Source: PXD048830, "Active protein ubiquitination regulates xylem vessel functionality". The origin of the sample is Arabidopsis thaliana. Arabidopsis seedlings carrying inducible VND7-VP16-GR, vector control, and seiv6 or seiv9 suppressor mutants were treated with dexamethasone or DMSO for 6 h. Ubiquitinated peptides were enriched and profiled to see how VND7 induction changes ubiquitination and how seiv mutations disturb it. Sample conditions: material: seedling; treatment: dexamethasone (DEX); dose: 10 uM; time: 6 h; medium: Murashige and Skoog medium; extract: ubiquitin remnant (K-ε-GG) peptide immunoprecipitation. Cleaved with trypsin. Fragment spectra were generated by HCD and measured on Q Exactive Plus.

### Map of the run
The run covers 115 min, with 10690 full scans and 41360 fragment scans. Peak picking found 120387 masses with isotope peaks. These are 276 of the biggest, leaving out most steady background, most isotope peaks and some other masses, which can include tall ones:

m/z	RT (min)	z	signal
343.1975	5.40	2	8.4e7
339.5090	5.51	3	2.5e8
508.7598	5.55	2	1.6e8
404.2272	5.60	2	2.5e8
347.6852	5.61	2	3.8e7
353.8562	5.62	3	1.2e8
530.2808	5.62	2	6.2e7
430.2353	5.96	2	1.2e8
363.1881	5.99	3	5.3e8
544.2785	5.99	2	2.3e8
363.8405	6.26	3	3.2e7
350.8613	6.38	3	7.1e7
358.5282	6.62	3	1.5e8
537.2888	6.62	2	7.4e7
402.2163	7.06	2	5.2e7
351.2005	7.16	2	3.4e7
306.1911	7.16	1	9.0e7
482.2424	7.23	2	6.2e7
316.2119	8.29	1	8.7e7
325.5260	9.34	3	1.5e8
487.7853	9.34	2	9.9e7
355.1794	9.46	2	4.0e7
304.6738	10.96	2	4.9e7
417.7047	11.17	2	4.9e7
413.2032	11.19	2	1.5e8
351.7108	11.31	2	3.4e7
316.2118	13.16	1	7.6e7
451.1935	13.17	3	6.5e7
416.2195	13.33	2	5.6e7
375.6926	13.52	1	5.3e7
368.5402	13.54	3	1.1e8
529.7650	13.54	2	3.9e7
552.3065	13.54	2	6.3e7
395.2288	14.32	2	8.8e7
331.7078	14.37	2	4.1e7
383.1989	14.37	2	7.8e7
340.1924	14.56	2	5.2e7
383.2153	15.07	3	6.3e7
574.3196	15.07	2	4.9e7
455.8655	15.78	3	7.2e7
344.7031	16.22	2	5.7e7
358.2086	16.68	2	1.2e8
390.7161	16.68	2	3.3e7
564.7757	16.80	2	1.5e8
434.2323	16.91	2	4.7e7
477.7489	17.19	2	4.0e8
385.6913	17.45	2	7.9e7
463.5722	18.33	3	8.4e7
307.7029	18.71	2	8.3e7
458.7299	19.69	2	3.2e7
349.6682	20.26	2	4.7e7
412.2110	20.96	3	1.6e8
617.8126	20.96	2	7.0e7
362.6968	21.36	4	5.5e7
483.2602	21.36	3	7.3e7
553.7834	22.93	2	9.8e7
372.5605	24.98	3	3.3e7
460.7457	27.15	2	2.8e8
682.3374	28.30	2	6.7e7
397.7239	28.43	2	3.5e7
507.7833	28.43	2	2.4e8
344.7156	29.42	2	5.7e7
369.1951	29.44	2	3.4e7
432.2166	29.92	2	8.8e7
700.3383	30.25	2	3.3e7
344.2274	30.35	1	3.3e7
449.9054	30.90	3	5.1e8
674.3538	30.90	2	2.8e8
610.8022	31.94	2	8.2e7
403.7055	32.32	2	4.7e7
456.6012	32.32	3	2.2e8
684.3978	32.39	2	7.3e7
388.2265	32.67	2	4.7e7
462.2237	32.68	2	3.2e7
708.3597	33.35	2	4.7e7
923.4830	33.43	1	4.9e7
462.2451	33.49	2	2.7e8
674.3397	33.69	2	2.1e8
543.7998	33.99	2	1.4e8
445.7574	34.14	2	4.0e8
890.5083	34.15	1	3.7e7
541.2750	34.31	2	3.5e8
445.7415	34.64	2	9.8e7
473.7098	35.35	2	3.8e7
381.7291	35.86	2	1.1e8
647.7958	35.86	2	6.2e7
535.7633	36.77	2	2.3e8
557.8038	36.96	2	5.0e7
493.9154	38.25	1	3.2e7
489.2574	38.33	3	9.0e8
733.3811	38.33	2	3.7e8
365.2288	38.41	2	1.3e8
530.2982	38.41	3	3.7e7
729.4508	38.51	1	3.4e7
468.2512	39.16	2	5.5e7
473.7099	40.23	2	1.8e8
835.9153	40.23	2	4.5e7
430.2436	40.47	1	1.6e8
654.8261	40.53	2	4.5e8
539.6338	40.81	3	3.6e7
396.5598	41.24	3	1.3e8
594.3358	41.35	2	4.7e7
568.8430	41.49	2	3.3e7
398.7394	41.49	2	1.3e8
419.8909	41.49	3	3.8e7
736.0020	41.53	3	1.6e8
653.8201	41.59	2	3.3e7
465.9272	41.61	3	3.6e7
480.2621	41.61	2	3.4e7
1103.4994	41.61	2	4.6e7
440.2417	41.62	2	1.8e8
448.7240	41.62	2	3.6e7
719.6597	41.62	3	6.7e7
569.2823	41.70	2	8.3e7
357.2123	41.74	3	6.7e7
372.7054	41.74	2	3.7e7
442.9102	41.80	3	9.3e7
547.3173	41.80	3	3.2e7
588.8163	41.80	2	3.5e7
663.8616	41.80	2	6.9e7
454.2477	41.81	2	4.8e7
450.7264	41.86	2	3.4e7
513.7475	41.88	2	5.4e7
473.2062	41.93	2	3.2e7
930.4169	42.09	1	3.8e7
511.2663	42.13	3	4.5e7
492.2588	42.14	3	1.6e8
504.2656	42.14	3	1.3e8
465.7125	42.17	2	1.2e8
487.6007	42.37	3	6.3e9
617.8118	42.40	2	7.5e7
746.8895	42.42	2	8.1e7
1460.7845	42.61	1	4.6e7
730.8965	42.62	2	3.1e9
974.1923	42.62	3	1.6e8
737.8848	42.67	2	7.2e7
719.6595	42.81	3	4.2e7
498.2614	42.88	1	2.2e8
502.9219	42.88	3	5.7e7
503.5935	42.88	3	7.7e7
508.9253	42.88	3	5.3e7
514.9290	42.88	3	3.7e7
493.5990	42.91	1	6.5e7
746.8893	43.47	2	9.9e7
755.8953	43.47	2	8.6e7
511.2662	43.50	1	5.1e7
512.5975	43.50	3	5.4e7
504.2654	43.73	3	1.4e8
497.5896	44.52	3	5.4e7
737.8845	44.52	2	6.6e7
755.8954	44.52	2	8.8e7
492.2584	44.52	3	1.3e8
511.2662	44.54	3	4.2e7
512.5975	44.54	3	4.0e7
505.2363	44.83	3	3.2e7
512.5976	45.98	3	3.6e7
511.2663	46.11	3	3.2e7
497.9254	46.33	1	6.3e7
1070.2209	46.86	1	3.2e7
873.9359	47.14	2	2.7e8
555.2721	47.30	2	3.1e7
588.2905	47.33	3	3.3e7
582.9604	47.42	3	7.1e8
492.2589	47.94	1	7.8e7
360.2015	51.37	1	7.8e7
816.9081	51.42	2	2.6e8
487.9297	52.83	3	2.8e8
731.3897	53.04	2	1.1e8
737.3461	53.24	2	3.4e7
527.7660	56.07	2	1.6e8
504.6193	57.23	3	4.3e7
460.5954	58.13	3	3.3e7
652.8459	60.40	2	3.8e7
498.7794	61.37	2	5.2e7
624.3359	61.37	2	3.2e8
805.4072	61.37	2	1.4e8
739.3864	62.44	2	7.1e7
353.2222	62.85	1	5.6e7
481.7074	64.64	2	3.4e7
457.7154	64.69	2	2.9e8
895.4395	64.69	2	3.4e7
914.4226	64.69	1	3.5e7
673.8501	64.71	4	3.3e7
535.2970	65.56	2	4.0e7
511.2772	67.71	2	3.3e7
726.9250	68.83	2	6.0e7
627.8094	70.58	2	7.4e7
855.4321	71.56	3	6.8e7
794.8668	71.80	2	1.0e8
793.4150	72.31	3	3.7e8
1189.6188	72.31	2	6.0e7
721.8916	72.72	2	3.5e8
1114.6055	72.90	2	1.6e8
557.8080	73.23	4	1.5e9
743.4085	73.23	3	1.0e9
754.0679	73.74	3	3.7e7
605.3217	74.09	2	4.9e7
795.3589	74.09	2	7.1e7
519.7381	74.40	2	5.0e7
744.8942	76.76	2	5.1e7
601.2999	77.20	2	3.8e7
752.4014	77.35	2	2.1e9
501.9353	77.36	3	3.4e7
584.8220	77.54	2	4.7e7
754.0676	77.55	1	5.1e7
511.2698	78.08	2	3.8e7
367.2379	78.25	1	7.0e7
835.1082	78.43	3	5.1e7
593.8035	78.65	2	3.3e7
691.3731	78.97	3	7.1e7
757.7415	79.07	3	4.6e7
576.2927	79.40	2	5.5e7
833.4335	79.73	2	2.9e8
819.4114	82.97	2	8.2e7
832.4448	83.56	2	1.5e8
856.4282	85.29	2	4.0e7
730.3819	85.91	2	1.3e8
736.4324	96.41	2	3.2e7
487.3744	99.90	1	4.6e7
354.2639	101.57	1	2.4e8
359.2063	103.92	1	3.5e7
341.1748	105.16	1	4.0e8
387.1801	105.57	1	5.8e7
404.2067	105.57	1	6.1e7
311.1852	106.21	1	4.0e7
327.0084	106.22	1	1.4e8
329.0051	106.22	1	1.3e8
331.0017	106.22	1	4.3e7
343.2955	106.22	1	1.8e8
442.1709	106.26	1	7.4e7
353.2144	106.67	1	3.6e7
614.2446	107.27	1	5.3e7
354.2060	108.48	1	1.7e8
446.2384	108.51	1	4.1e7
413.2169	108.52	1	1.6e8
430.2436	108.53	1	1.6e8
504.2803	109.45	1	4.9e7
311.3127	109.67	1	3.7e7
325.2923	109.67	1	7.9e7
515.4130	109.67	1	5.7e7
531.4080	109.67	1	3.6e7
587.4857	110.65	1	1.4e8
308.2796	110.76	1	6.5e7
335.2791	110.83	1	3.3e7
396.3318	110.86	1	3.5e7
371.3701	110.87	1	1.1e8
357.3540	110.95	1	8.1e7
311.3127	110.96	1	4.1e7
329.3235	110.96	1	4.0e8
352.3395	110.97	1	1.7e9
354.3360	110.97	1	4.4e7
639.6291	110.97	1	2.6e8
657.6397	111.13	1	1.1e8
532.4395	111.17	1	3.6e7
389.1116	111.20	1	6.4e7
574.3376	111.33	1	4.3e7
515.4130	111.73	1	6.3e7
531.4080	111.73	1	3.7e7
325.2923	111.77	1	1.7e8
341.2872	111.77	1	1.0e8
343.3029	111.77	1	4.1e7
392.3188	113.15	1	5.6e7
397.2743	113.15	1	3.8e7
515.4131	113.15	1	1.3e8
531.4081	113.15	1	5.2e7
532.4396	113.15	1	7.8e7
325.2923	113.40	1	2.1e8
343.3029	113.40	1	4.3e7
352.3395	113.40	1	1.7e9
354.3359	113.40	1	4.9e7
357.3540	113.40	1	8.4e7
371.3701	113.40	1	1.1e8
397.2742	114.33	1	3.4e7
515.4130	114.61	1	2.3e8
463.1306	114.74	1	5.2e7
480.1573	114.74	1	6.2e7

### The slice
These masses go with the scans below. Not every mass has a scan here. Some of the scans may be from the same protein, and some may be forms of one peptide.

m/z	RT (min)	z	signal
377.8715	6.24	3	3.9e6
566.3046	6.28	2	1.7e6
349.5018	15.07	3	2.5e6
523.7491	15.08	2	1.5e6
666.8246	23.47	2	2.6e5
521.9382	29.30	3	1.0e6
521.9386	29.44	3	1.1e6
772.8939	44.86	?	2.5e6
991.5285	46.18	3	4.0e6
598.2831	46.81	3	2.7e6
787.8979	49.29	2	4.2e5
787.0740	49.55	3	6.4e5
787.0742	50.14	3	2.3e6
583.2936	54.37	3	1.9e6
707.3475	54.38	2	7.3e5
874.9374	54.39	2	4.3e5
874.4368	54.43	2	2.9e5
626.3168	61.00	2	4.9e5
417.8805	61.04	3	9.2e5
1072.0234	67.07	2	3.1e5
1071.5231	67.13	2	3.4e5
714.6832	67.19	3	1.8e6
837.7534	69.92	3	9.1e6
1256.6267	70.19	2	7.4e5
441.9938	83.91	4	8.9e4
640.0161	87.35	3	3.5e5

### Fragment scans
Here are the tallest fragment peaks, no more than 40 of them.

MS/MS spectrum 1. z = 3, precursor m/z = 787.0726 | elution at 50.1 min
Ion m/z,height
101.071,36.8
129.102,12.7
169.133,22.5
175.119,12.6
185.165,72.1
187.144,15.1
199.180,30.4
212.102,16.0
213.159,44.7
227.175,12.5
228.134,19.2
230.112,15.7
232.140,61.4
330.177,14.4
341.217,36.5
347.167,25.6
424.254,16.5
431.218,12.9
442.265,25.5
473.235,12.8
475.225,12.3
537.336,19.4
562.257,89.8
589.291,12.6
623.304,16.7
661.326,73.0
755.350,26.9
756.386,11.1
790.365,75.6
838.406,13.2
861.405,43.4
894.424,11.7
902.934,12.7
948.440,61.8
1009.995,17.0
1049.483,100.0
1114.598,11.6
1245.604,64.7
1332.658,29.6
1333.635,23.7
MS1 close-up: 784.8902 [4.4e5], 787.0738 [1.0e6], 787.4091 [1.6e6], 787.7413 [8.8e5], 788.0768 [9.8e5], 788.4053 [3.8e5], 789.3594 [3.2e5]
Possible identities:
1. IVQTLETK[GG]SPVTSAEVSQDGR, 99%
From: Serine-threonine kinase receptor-associated protein (At1g52730, Q9SSS7)
Explained peaks:
| m/z | ion |
|---|---|
| 175.12 | y1 |
| 232.14 | y2 |
| 347.17 | y3 |
| 475.23 | y4 |
| 562.26 | y5 |
| 661.33 | y6 |
| 790.37 | y7 |
| 861.41 | y8 |
| 948.44 | y9 |
| 1049.48 | y10 |
| 1245.60 | y12 |
| 623.30 | y12^2+ |
| 838.41 | y15^2+ |
| 902.93 | y16^2+ |
| 1010.00 | y18^2+ |
| 213.16 | b2 |
| 341.22 | b3 |
| 442.27 | b4 |
| 1114.60 | b9 |
| 894.42 | y16-NH3^2+ |
| 424.25 | b4-H2O |
| 537.34 | b5-H2O |
| 185.17 | a2 |
| 212.10 | int. QT-H2O |
| 228.13 | int. VQ |
| 230.11 | int. QT |
| 330.18 | int. K[GG]S |
| 473.24 | int. ETK[GG] |
| 101.07 | Imm-Q |

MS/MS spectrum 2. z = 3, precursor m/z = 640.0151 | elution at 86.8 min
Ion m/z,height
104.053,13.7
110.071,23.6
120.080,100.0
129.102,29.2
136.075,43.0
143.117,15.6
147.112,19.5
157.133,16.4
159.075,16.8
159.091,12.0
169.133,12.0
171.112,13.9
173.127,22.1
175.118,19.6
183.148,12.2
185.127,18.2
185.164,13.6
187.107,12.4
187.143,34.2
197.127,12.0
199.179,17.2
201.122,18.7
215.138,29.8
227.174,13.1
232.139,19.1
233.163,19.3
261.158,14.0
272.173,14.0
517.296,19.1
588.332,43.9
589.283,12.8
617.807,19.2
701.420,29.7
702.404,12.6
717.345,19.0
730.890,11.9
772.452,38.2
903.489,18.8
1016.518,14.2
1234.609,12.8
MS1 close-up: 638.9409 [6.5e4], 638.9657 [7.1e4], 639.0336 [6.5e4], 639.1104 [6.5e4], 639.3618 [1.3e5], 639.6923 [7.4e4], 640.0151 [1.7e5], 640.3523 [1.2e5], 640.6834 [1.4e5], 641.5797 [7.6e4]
Possible identities:
1. TGVSLSK[GG]DLMAIAGEALK, 90%
From: 3-ketoacyl-CoA synthase 17 (KCS17, O65677) (or a close relative)
Explained peaks:
| m/z | ion |
|---|---|
| 147.11 | y1 |
| 517.30 | y5 |
| 588.33 | y6 |
| 701.42 | y7 |
| 772.45 | y8 |
| 903.49 | y9 |
| 730.89 | y13^2+ |
| 159.08 | b2 |
| 129.10 | y1-H2O |
| 104.05 | Imm-M |

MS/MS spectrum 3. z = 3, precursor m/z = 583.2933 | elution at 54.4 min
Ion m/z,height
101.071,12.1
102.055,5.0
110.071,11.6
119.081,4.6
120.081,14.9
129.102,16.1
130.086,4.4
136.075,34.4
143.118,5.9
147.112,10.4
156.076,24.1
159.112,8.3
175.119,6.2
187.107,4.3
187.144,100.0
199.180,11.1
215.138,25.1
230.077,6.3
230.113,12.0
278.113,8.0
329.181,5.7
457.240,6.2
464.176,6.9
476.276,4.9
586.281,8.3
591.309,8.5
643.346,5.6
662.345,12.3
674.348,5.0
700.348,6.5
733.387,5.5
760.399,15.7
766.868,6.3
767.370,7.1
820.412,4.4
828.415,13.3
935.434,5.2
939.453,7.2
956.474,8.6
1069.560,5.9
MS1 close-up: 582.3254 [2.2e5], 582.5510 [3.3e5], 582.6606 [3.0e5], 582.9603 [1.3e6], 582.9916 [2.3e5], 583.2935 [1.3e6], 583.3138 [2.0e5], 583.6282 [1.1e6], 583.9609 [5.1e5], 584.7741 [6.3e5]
Possible identities:
1. TQVLEELDSAADSK[GG]K, 99%
From: YTH domain-containing family protein (At3g13060, A0A384LL64)
Explained peaks:
| m/z | ion |
|---|---|
| 147.11 | y1 |
| 591.31 | y4 |
| 662.35 | y5 |
| 733.39 | y6 |
| 820.41 | y7 |
| 935.43 | y8 |
| 230.11 | b2 |
| 329.18 | b3 |
| 700.35 | b6 |
| 129.10 | y1-H2O |
| 130.09 | y1-NH3 |
| 101.07 | Imm-Q |
| 102.06 | Imm-E |

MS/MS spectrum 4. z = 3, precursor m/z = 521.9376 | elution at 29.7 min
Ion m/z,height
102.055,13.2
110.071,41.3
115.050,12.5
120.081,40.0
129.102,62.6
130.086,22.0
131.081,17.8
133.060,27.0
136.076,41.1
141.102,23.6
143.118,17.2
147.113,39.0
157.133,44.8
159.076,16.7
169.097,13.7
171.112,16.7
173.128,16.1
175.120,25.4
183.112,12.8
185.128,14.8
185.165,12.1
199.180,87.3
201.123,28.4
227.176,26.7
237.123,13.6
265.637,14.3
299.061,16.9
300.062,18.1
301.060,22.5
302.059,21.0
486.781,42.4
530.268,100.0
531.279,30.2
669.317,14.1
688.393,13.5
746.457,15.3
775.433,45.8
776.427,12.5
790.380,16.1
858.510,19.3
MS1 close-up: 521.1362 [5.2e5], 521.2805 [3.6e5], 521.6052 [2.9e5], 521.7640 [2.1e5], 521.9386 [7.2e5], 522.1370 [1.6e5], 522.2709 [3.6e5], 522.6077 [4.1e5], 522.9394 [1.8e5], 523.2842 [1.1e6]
Possible identities:
1. LIASK[GG]M[Oxidation]M[Oxidation]LPGSNR, 90%
From: Proteasome subunit alpha type-3 (PAG1, O23715)
Explained peaks:
| m/z | ion |
|---|---|
| 175.12 | y1 |
| 530.27 | y5 |
| 265.64 | y5^2+ |
| 790.38 | y7 |
| 669.32 | y11^2+ |
| 227.18 | b2 |
| 199.18 | a2 |

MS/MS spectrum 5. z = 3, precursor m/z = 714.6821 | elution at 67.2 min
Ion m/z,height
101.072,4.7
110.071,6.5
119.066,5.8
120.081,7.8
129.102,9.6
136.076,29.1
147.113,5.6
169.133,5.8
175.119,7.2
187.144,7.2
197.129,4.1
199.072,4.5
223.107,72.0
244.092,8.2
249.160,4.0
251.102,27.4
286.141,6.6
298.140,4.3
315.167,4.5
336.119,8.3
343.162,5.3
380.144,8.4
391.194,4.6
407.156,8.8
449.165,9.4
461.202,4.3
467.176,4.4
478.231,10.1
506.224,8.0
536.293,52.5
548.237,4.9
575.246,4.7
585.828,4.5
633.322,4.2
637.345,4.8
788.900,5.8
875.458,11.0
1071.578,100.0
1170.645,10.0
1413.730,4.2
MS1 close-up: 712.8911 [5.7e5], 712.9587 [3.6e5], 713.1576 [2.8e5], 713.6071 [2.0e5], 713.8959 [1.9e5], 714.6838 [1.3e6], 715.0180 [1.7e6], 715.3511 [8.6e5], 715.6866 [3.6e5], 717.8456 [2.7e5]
Possible identities:
1. SYESVYGDAVPVK[GG]ELSER, 99%
From: Proteasome subunit alpha type-3 (PAG1, O23715)
Explained peaks:
| m/z | ion |
|---|---|
| 175.12 | y1 |
| 391.19 | y3 |
| 633.32 | y5 |
| 875.46 | y6 |
| 1071.58 | y8 |
| 536.29 | y8^2+ |
| 1170.65 | y9 |
| 585.83 | y9^2+ |
| 1413.73 | y12 |
| 788.90 | y13^2+ |
| 251.10 | b2 |
| 380.14 | b3 |
| 467.18 | b4 |
| 449.17 | b4-H2O |
| 548.24 | b5-H2O |
| 223.11 | a2 |
| 169.13 | int. VP-CO |
| 197.13 | int. VP |
| 244.09 | int. GDA |
| 286.14 | int. DAV |
| 336.12 | int. YGD |
| 343.16 | int. GDAV |
| 407.16 | int. YGDA |
| 136.08 | Imm-Y |

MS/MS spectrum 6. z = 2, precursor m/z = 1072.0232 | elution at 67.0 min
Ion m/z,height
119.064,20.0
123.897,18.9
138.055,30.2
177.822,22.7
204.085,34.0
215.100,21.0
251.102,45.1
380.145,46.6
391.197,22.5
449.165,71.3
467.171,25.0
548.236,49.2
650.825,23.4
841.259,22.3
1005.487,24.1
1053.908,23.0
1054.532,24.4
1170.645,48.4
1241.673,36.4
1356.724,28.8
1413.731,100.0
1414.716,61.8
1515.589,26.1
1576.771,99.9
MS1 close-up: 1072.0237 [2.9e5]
Possible identities:
1. SYESVYGDAVPVK[GG]ELSER isolated at M+1, 99%
From: Proteasome subunit alpha type-3 (PAG1, O23715)
Explained peaks:
| m/z | ion |
|---|---|
| 391.20 | y3 |
| 1170.65 | y9 |
| 1241.67 | y10 |
| 1356.72 | y11 |
| 1413.73 | y12 |
| 1576.77 | y13 |
| 251.10 | b2 |
| 380.15 | b3 |
| 467.17 | b4 |
| 1054.53 | y8-NH3 |
| 449.17 | b4-H2O |
| 548.24 | b5-H2O |

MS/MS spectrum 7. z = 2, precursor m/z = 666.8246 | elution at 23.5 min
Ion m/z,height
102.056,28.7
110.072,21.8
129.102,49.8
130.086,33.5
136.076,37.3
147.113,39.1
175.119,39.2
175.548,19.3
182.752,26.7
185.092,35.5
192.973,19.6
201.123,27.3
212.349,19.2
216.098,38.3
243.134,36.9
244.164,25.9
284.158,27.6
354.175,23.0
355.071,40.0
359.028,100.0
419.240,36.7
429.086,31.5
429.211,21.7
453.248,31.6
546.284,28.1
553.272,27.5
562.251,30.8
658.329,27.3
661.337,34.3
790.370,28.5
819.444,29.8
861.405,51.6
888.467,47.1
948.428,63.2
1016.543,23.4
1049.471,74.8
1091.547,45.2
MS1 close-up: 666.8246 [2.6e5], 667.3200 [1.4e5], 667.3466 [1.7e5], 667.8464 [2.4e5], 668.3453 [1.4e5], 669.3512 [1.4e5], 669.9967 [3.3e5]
Relative to scan 1, this peptide measures about 1026.56 Da lighter. Recurring here: that scan's y1, y5, y6, y7, y8, y9 and y10.
Possible identities:
1. SPVTSAEVSQDGR, 98%
From: Serine-threonine kinase receptor-associated protein (At1g52730, Q9SSS7)
Explained peaks:
| m/z | ion |
|---|---|
| 175.12 | y1 |
| 562.25 | y5 |
| 661.34 | y6 |
| 790.37 | y7 |
| 861.41 | y8 |
| 948.43 | y9 |
| 1049.47 | y10 |
| 185.09 | b2 |
| 284.16 | b3 |
| 102.06 | Imm-E |

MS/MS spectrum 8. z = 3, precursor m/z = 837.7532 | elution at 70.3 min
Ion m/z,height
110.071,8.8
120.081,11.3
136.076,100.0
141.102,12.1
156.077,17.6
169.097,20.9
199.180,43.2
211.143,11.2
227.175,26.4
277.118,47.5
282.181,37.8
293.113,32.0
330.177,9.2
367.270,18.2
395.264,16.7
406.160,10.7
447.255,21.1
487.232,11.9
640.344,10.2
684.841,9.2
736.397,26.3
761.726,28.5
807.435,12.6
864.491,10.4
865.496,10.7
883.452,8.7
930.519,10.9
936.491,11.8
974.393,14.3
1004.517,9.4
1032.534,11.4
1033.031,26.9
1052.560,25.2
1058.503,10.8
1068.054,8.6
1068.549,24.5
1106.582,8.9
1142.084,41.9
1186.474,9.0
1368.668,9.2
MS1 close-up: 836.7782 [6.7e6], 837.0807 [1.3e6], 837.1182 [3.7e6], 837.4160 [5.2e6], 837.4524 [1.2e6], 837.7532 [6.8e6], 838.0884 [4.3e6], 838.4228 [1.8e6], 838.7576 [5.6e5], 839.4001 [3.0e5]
Possible identities:
1. APLIPNHPPDNSDPDPTTAIK[GG]SV isolated at M+1, 90%
From: pyruvate dehydrogenase (acetyl-transferring) (AT9943_LOCUS8484, A0A7G2EFE5)
Explained peaks:
| m/z | ion |
|---|---|
| 447.26 | y3 |
| 930.52 | y8 |
| 1058.50 | y19^2+ |
| 169.10 | b2 |
| 282.18 | b3 |
| 395.26 | b4 |
| 1052.56 | b10 |
| 1368.67 | b13 |
| 684.84 | b13^2+ |
| 141.10 | a2 |
| 367.27 | a4 |
| 110.07 | Imm-H |

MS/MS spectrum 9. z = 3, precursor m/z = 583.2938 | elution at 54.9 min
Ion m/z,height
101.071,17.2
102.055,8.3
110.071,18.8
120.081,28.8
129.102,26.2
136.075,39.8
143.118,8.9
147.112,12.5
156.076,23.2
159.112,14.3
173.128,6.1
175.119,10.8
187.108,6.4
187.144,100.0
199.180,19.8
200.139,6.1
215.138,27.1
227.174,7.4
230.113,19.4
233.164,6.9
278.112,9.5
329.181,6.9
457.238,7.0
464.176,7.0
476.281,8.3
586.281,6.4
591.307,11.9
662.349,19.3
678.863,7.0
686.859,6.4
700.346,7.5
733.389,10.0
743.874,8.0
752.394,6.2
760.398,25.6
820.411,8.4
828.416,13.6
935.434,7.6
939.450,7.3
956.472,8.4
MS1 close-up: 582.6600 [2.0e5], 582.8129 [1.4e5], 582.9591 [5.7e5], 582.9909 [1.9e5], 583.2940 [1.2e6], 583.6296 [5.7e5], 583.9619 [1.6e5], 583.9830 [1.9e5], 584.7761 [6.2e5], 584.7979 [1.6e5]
Same precursor as scan 3. The peaks in common include scan 3's b3, b6, y1, y4, y5, y6, y7 and y8.
Possible identities:
1. TQVLEELDSAADSK[GG]K, 99%
From: YTH domain-containing family protein (At3g13060, A0A384LL64)
Explained peaks:
| m/z | ion |
|---|---|
| 147.11 | y1 |
| 476.28 | y3 |
| 591.31 | y4 |
| 662.35 | y5 |
| 733.39 | y6 |
| 820.41 | y7 |
| 935.43 | y8 |
| 230.11 | b2 |
| 329.18 | b3 |
| 700.35 | b6 |
| 129.10 | y1-H2O |
| 101.07 | Imm-Q |
| 102.06 | Imm-E |

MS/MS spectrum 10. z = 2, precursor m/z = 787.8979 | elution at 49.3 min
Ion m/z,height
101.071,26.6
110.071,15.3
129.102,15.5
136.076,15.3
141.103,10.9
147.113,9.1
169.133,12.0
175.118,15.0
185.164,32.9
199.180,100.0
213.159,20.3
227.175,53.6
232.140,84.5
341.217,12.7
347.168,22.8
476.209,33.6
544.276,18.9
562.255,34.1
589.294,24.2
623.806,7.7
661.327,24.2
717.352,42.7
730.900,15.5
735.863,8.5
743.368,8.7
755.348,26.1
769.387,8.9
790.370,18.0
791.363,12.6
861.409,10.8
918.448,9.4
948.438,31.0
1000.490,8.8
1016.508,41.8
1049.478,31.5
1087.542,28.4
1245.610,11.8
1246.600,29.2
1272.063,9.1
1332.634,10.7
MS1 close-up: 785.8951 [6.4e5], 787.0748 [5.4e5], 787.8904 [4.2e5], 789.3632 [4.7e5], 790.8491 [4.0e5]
Relative to scan 1, this peptide measures about 784.41 Da lighter. Shared peaks include scan 1's y3, y5, y6, y7, y8, y9, y10 and y12.
Possible identities:
1. K[GG]SPVTSAEVSQDGR, 90%
From: Serine-threonine kinase receptor-associated protein (At1g52730, Q9SSS7)
Explained peaks:
| m/z | ion |
|---|---|
| 175.12 | y1 |
| 232.14 | y2 |
| 347.17 | y3 |
| 562.26 | y5 |
| 661.33 | y6 |
| 790.37 | y7 |
| 861.41 | y8 |
| 948.44 | y9 |
| 1049.48 | y10 |
| 1245.61 | y12 |
| 1332.63 | y13 |
| 101.07 | Imm-Q |

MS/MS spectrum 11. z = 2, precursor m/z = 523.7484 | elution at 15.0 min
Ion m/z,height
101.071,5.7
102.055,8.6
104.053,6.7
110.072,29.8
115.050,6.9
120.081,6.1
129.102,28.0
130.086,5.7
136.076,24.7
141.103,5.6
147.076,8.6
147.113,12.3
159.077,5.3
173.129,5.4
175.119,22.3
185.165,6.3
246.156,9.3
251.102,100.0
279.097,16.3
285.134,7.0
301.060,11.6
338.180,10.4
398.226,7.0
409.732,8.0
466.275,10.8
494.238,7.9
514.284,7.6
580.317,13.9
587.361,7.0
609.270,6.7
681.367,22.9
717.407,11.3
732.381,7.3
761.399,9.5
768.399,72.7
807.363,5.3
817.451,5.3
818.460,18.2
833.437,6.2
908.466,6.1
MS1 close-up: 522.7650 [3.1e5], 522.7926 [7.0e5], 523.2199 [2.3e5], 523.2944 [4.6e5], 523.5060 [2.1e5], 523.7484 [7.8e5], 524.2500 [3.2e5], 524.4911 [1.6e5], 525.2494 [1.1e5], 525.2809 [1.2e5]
Possible identities:
1. DYSTK[GG]YR, 99%
From: Thioredoxin-like protein YLS8 (YLS8, Q9FE62)
Explained peaks:
| m/z | ion |
|---|---|
| 175.12 | y1 |
| 338.18 | y2 |
| 580.32 | y3 |
| 681.37 | y4 |
| 768.40 | y5 |
| 279.10 | b2 |
| 251.10 | a2 |
| 136.08 | Imm-Y |

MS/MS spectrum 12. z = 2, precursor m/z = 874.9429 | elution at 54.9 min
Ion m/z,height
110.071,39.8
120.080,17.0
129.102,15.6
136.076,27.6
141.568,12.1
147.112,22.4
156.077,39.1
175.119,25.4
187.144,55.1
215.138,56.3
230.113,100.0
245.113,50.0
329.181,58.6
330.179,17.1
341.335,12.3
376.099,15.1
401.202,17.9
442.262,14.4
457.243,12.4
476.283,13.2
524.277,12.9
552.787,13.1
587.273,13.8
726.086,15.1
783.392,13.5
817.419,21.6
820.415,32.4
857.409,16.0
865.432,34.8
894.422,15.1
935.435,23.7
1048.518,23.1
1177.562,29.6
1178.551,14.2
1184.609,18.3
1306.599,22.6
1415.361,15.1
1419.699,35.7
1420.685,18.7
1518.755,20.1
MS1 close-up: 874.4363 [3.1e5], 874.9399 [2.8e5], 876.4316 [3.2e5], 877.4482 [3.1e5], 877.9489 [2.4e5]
Possible identities:
1. TQVLEELDSAADSK[GG]K isolated at M+1, 99%
From: YTH domain-containing family protein (At3g13060, A0A384LL64)
Explained peaks:
| m/z | ion |
|---|---|
| 147.11 | y1 |
| 476.28 | y3 |
| 820.42 | y7 |
| 935.44 | y8 |
| 1048.52 | y9 |
| 1177.56 | y10 |
| 1306.60 | y11 |
| 1419.70 | y12 |
| 1518.76 | y13 |
| 230.11 | b2 |
| 329.18 | b3 |
| 442.26 | b4 |
| 129.10 | y1-H2O |
| 865.43 | prec-H2O^2+ |

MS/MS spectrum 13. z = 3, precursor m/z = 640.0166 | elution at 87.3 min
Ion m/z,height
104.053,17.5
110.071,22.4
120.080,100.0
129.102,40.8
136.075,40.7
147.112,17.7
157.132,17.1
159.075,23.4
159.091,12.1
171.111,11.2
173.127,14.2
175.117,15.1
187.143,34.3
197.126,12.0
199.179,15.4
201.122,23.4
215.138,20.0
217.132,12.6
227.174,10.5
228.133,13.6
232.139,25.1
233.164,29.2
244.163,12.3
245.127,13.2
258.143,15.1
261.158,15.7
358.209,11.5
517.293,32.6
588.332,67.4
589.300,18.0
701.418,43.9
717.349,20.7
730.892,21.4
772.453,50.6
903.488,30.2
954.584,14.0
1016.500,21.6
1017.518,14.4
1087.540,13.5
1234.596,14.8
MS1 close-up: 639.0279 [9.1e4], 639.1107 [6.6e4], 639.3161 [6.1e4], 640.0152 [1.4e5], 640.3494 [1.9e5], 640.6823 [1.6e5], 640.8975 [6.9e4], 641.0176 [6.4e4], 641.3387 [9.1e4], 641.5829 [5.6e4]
The same precursor as scan 2. Shared peaks include scan 2's b2, y1, y5, y6, y7, y8, y9 and y13^2+.
Possible identities:
1. TGVSLSK[GG]DLMAIAGEALK, 99%
From: 3-ketoacyl-CoA synthase 17 (KCS17, O65677) (or a close relative)
Explained peaks:
| m/z | ion |
|---|---|
| 147.11 | y1 |
| 517.29 | y5 |
| 588.33 | y6 |
| 701.42 | y7 |
| 772.45 | y8 |
| 903.49 | y9 |
| 730.89 | y13^2+ |
| 159.08 | b2 |
| 258.14 | b3 |
| 129.10 | y1-H2O |
| 104.05 | Imm-M |

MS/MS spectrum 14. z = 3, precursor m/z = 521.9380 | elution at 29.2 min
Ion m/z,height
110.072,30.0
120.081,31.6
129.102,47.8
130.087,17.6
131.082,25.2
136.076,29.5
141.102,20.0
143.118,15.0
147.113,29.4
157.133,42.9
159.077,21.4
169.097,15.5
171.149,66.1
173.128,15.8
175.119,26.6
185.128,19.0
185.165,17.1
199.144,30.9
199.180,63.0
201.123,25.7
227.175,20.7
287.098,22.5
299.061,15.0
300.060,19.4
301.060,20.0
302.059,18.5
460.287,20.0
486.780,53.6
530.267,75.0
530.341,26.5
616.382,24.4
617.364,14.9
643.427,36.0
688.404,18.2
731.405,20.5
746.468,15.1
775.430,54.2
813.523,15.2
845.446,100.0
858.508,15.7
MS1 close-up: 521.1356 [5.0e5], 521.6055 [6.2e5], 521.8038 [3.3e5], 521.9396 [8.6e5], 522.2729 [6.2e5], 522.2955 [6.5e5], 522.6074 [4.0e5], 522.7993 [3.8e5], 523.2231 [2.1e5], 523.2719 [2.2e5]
Same precursor as scan 4. The peaks in common include scan 4's b2, y1 and y5.
Possible identities:
1. LIASK[GG]M[Oxidation]M[Oxidation]LPGSNR, 90%
From: Proteasome subunit alpha type-3 (PAG1, O23715)
Explained peaks:
| m/z | ion |
|---|---|
| 175.12 | y1 |
| 530.27 | y5 |
| 227.18 | b2 |
| 199.18 | a2 |

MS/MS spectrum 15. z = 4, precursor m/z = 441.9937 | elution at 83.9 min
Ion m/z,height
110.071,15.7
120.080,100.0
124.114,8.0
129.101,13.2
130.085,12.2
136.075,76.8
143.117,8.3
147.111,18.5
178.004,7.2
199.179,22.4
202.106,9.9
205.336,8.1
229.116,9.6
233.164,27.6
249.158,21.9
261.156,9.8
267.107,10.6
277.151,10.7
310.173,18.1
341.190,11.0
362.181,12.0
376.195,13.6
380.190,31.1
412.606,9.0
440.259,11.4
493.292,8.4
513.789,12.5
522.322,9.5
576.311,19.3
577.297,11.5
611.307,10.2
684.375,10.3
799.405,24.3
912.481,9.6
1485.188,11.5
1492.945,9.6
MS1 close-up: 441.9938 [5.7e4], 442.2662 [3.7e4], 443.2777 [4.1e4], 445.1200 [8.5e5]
Possible identities:
1. EHLPVYIIDLMVGHK isolated at M+1, 99%
From: Small ribosomal subunit protein uS19c (rps19, P56808)
Explained peaks:
| m/z | ion |
|---|---|
| 147.11 | y1 |
| 341.19 | y3 |
| 440.26 | y4 |
| 684.38 | y6 |
| 799.41 | y7 |
| 912.48 | y8 |
| 267.11 | b2 |
| 380.19 | b3 |
| 576.31 | b5 |
| 129.10 | y1-H2O |
| 130.09 | y1-NH3 |
| 362.18 | b3-H2O |
| 229.12 | int. ID |
| 249.16 | int. YI-CO |
| 277.15 | int. YI |
| 110.07 | Imm-H |
| 136.08 | Imm-Y |

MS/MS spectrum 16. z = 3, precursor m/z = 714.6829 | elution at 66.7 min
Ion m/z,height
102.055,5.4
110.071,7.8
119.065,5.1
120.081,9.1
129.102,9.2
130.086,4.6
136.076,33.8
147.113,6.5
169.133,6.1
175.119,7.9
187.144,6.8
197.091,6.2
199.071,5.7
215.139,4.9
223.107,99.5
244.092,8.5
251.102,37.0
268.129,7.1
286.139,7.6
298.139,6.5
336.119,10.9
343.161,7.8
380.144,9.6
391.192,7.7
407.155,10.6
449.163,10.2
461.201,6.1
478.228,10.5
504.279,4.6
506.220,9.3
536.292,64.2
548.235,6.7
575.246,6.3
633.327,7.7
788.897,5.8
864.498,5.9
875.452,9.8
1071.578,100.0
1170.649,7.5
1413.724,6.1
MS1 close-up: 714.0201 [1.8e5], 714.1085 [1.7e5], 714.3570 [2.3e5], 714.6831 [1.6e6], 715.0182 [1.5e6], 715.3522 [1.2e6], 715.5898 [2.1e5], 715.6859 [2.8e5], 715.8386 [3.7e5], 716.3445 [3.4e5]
Same precursor as scan 5. Shared peaks include that scan's y3, y5, y6, y8, y8^2+, y9, y12 and y13^2+.
Possible identities:
1. SYESVYGDAVPVK[GG]ELSER, 99%
From: Proteasome subunit alpha type-3 (PAG1, O23715)
Explained peaks:
| m/z | ion |
|---|---|
| 175.12 | y1 |
| 391.19 | y3 |
| 504.28 | y4 |
| 633.33 | y5 |
| 875.45 | y6 |
| 1071.58 | y8 |
| 536.29 | y8^2+ |
| 1170.65 | y9 |
| 1413.72 | y12 |
| 788.90 | y13^2+ |
| 251.10 | b2 |
| 380.14 | b3 |
| 449.16 | b4-H2O |
| 548.24 | b5-H2O |
| 223.11 | a2 |
| 244.09 | int. GDA |
| 286.14 | int. DAV |
| 336.12 | int. YGD |
| 343.16 | int. GDAV |
| 407.16 | int. YGDA |
| 102.06 | Imm-E |
| 136.08 | Imm-Y |

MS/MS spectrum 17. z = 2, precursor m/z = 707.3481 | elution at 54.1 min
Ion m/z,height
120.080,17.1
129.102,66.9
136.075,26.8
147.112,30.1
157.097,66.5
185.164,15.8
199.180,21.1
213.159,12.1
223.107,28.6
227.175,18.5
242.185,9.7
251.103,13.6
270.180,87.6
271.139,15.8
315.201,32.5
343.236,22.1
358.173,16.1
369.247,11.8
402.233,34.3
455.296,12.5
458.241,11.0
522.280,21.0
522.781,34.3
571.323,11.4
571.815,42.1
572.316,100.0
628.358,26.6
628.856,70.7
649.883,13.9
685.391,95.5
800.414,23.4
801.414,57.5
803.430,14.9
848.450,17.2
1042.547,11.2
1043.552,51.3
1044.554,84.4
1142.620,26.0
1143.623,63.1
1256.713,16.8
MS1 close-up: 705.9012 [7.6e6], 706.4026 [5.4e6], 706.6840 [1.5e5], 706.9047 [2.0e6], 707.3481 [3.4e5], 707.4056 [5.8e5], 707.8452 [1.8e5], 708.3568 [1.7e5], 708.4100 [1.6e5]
Compared with scan 5, the neutral mass is about 728.34 Da lighter. Shared peaks include that scan's b2. Shifted by that mass: scan 5's y6 to 147.11 (y1 here), y8 to 343.24 (y3 here), y12 to 685.39 (y7 here).
Possible identities:
1. SYESVYGDAVPVK, 99%
From: Proteasome subunit alpha type-3 (PAG1, O23715)
Explained peaks:
| m/z | ion |
|---|---|
| 147.11 | y1 |
| 343.24 | y3 |
| 628.36 | y6 |
| 685.39 | y7 |
| 848.45 | y8 |
| 251.10 | b2 |
| 129.10 | y1-H2O |
| 223.11 | a2 |
| 136.08 | Imm-Y |

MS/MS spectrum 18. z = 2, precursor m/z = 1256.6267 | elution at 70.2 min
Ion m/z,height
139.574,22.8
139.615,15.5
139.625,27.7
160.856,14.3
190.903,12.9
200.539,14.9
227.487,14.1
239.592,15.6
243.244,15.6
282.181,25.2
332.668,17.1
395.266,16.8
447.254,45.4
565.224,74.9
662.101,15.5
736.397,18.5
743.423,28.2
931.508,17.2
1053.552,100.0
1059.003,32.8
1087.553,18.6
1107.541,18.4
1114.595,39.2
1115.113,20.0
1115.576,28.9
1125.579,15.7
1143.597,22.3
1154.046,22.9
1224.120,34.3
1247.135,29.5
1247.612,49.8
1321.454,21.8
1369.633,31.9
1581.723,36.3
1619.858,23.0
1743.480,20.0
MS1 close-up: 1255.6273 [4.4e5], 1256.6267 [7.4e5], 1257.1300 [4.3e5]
Possible identities:
1. APLIPNHPPDN[Deamidated]SDPDPTTAIK[GG]SV isolated at M+1, 70%
From: pyruvate dehydrogenase (acetyl-transferring) (AT9943_LOCUS8484, A0A7G2EFE5), if the peptide is right
Explained peaks:
| m/z | ion |
|---|---|
| 447.25 | y3 |
| 1059.00 | y19^2+ |
| 282.18 | b3 |
| 395.27 | b4 |
| 743.42 | b7 |
| 1369.63 | b13 |
| 1581.72 | b15 |
| 1154.05 | b21^2+ |
| 1125.58 | y10-NH3 |
| 1247.14 | prec-H2O^2+ |
| 1247.61 | prec-NH3^2+ |

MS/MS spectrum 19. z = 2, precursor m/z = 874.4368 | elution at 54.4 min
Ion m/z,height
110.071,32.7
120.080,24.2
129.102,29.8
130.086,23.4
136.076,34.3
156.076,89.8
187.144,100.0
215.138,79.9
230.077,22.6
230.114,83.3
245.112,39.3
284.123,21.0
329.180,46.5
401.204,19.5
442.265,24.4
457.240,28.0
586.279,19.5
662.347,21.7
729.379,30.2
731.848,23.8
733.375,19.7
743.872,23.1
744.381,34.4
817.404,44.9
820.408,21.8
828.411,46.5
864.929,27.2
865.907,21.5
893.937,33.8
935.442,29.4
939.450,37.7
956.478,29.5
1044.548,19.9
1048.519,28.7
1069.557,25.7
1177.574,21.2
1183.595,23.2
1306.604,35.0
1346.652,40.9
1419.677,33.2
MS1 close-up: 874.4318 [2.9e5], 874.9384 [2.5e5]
The same neutral mass as scan 9, at another charge and at about the same time. The peaks in common include that scan's b2, b3, y5, y6, y7 and y8.
Possible identities:
1. TQVLEELDSAADSK[GG]K, 99%
From: YTH domain-containing family protein (At3g13060, A0A384LL64)
Explained peaks:
| m/z | ion |
|---|---|
| 662.35 | y5 |
| 733.38 | y6 |
| 820.41 | y7 |
| 935.44 | y8 |
| 1048.52 | y9 |
| 1177.57 | y10 |
| 1306.60 | y11 |
| 1419.68 | y12 |
| 230.11 | b2 |
| 329.18 | b3 |
| 442.27 | b4 |
| 129.10 | y1-H2O |
| 130.09 | y1-NH3 |
| 865.91 | prec-NH3^2+ |

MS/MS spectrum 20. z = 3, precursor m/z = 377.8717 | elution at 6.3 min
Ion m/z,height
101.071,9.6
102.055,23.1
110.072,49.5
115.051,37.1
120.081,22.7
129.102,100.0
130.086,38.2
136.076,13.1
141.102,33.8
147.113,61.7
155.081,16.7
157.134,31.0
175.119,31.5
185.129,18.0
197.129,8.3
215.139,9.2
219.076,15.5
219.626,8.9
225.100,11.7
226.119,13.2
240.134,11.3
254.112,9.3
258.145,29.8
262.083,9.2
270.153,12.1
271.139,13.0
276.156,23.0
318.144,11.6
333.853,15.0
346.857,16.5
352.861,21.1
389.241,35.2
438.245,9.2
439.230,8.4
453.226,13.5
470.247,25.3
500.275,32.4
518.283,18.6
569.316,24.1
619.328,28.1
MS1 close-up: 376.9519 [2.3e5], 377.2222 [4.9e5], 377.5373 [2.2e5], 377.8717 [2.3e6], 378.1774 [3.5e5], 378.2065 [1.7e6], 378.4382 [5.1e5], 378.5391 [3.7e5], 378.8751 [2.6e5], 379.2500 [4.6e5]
Possible identities:
1. QAAK[GG]TEIEK, 99%
From: Proteasome subunit alpha type-3 (PAG1, O23715)
Explained peaks:
| m/z | ion |
|---|---|
| 147.11 | y1 |
| 276.16 | y2 |
| 389.24 | y3 |
| 518.28 | y4 |
| 619.33 | y5 |
| 271.14 | b3 |
| 129.10 | y1-H2O |
| 130.09 | y1-NH3 |
| 258.15 | y2-H2O |
| 500.28 | y4-H2O |
| 254.11 | b3-NH3 |
| 101.07 | a1 |
| 102.06 | Imm-E |

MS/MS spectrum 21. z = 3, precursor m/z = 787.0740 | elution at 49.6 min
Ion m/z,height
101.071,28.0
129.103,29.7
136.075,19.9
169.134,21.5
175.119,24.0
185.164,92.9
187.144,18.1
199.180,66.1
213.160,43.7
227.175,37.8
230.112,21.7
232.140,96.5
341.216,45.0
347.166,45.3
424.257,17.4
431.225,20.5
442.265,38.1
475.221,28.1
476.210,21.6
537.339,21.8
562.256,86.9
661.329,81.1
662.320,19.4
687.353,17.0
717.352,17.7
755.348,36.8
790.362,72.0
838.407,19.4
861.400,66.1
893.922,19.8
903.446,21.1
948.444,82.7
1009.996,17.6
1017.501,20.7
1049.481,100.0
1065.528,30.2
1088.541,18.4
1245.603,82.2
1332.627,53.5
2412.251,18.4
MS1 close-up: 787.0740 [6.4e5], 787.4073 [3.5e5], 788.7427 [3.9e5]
The same precursor as scan 1. Recurring here: scan 1's y6, y7, y8, y9, y10, y12, y15^2+ and y18^2+.
Possible identities:
1. IVQTLETK[GG]SPVTSAEVSQDGR, 99%
From: Serine-threonine kinase receptor-associated protein (At1g52730, Q9SSS7)
Explained peaks:
| m/z | ion |
|---|---|
| 175.12 | y1 |
| 232.14 | y2 |
| 347.17 | y3 |
| 475.22 | y4 |
| 562.26 | y5 |
| 661.33 | y6 |
| 790.36 | y7 |
| 861.40 | y8 |
| 948.44 | y9 |
| 1049.48 | y10 |
| 1245.60 | y12 |
| 1332.63 | y13 |
| 838.41 | y15^2+ |
| 1010.00 | y18^2+ |
| 213.16 | b2 |
| 341.22 | b3 |
| 442.27 | b4 |
| 893.92 | y16-H2O^2+ |
| 1065.53 | y19-NH3^2+ |
| 424.26 | b4-H2O |
| 537.34 | b5-H2O |
| 185.16 | a2 |
| 230.11 | int. QT |
| 431.23 | int. TK[GG]S |
| 101.07 | Imm-Q |

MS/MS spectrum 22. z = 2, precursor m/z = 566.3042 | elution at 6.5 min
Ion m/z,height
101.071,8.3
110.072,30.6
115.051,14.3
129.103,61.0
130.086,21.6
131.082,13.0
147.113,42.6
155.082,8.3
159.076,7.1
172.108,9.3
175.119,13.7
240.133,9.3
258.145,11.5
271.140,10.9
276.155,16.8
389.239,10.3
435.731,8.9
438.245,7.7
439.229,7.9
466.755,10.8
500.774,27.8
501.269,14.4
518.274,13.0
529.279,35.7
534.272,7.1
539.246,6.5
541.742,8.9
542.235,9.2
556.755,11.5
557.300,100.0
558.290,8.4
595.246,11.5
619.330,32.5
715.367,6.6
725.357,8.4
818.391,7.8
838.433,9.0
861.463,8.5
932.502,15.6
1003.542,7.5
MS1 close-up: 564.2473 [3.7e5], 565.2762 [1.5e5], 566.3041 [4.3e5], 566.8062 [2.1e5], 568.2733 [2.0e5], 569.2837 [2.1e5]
The same neutral mass as scan 20, at another charge and at about the same time. Recurring here: scan 20's b3, y1, y2, y3 and y5.
Possible identities:
1. QAAK[GG]TEIEK, 99%
From: Proteasome subunit alpha type-3 (PAG1, O23715)
Explained peaks:
| m/z | ion |
|---|---|
| 147.11 | y1 |
| 276.16 | y2 |
| 389.24 | y3 |
| 619.33 | y5 |
| 861.46 | y6 |
| 932.50 | y7 |
| 466.76 | y7^2+ |
| 1003.54 | y8 |
| 271.14 | b3 |
| 129.10 | y1-H2O |
| 130.09 | y1-NH3 |
| 258.15 | y2-H2O |
| 725.36 | b6-H2O |
| 838.43 | b7-H2O |
| 101.07 | a1 |
| 172.11 | a2 |
| 557.30 | prec-H2O^2+ |

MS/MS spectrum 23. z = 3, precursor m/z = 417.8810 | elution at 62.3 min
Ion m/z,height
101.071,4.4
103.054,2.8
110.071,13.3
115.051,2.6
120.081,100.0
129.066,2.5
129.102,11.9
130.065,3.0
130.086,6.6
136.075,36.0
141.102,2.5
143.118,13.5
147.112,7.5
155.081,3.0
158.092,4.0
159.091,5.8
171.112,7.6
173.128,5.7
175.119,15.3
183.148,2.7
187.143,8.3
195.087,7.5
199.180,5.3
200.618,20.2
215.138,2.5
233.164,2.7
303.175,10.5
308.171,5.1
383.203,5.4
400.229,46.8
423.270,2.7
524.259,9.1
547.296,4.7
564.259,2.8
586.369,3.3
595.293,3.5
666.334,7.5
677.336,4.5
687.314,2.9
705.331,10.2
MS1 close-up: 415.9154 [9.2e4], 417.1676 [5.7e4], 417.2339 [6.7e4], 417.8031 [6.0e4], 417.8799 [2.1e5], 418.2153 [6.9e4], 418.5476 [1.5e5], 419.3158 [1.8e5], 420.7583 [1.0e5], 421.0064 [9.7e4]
Possible identities:
1. GHISFYFPGAR, 99%
From: Probable hydroxyacylglutathione hydrolase 2, chloroplastic (GLX2-4, Q8LDW8)
Explained peaks:
| m/z | ion |
|---|---|
| 175.12 | y1 |
| 303.18 | y3 |
| 400.23 | y4 |
| 200.62 | y4^2+ |
| 547.30 | y5 |
| 195.09 | b2 |
| 308.17 | b3 |
| 705.33 | b6 |
| 158.09 | y1-NH3 |
| 383.20 | y4-NH3 |
| 524.26 | b5-H2O |
| 687.31 | b6-H2O |
| 677.34 | a6 |
| 101.07 | int. GA-CO |
| 129.07 | int. GA |
| 155.08 | int. PG |
| 110.07 | Imm-H |
| 120.08 | Imm-F |
| 136.08 | Imm-Y |

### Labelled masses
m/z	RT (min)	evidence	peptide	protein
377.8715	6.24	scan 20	QAAK[GG]TEIEK	PAG1
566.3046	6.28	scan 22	QAAK[GG]TEIEK	PAG1
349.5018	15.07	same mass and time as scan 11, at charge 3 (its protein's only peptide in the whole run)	DYSTK[GG]YR	YLS8 (rests on one peptide)
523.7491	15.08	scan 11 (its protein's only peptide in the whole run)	DYSTK[GG]YR	YLS8 (rests on one peptide)
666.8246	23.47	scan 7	SPVTSAEVSQDGR	Serine-threonine kinase receptor-associated protein (Q9SSS7)
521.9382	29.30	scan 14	LIASK[GG]M[Oxidation]M[Oxidation]LPGSNR	PAG1
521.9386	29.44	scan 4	LIASK[GG]M[Oxidation]M[Oxidation]LPGSNR	PAG1
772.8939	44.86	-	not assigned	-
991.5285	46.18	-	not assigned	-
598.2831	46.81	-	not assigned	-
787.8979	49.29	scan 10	K[GG]SPVTSAEVSQDGR	Serine-threonine kinase receptor-associated protein (Q9SSS7)
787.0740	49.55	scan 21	IVQTLETK[GG]SPVTSAEVSQDGR	Serine-threonine kinase receptor-associated protein (Q9SSS7)
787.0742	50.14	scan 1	IVQTLETK[GG]SPVTSAEVSQDGR	Serine-threonine kinase receptor-associated protein (Q9SSS7)
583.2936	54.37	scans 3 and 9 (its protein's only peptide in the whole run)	TQVLEELDSAADSK[GG]K	YTH domain-containing family protein (A0A384LL64) (rests on one peptide)
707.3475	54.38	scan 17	SYESVYGDAVPVK	PAG1
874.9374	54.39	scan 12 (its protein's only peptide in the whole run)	TQVLEELDSAADSK[GG]K isolated at M+1	YTH domain-containing family protein (A0A384LL64) (rests on one peptide)
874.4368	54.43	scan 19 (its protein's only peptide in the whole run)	TQVLEELDSAADSK[GG]K	YTH domain-containing family protein (A0A384LL64) (rests on one peptide)
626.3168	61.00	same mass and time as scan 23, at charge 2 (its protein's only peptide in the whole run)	GHISFYFPGAR	GLX2-4 (rests on one peptide)
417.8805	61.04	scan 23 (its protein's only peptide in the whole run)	GHISFYFPGAR	GLX2-4 (rests on one peptide)
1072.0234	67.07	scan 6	SYESVYGDAVPVK[GG]ELSER isolated at M+1	PAG1
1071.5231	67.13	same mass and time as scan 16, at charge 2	SYESVYGDAVPVK[GG]ELSER	PAG1
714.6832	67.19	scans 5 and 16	SYESVYGDAVPVK[GG]ELSER	PAG1
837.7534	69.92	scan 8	APLIPNHPPDNSDPDPTTAIK[GG]SV isolated at M+1	pyruvate dehydrogenase (acetyl-transferring) (A0A7G2EFE5)
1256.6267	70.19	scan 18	APLIPNHPPDN[Deamidated]SDPDPTTAIK[GG]SV isolated at M+1 (uncertain)	pyruvate dehydrogenase (acetyl-transferring) (A0A7G2EFE5), if the peptide is right
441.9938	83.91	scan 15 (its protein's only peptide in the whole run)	EHLPVYIIDLMVGHK isolated at M+1	rps19 (rests on one peptide)
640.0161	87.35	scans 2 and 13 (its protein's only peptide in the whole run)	TGVSLSK[GG]DLMAIAGEALK	KCS17 (or a close relative) (rests on one peptide)

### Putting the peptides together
- Scans 1, 7, 10 and 21: 3 peptides of Serine-threonine kinase receptor-associated protein (At1g52730, Q9SSS7). These scans cover residues 180-200 of its 343 residues.
- Scans 4, 5, 6, 14, 16, 17, 20 and 22: 4 peptides of Proteasome subunit alpha type-3 (PAG1, O23715). These scans cover residues 53-65, 98-115 and 170-178 of its 249 residues.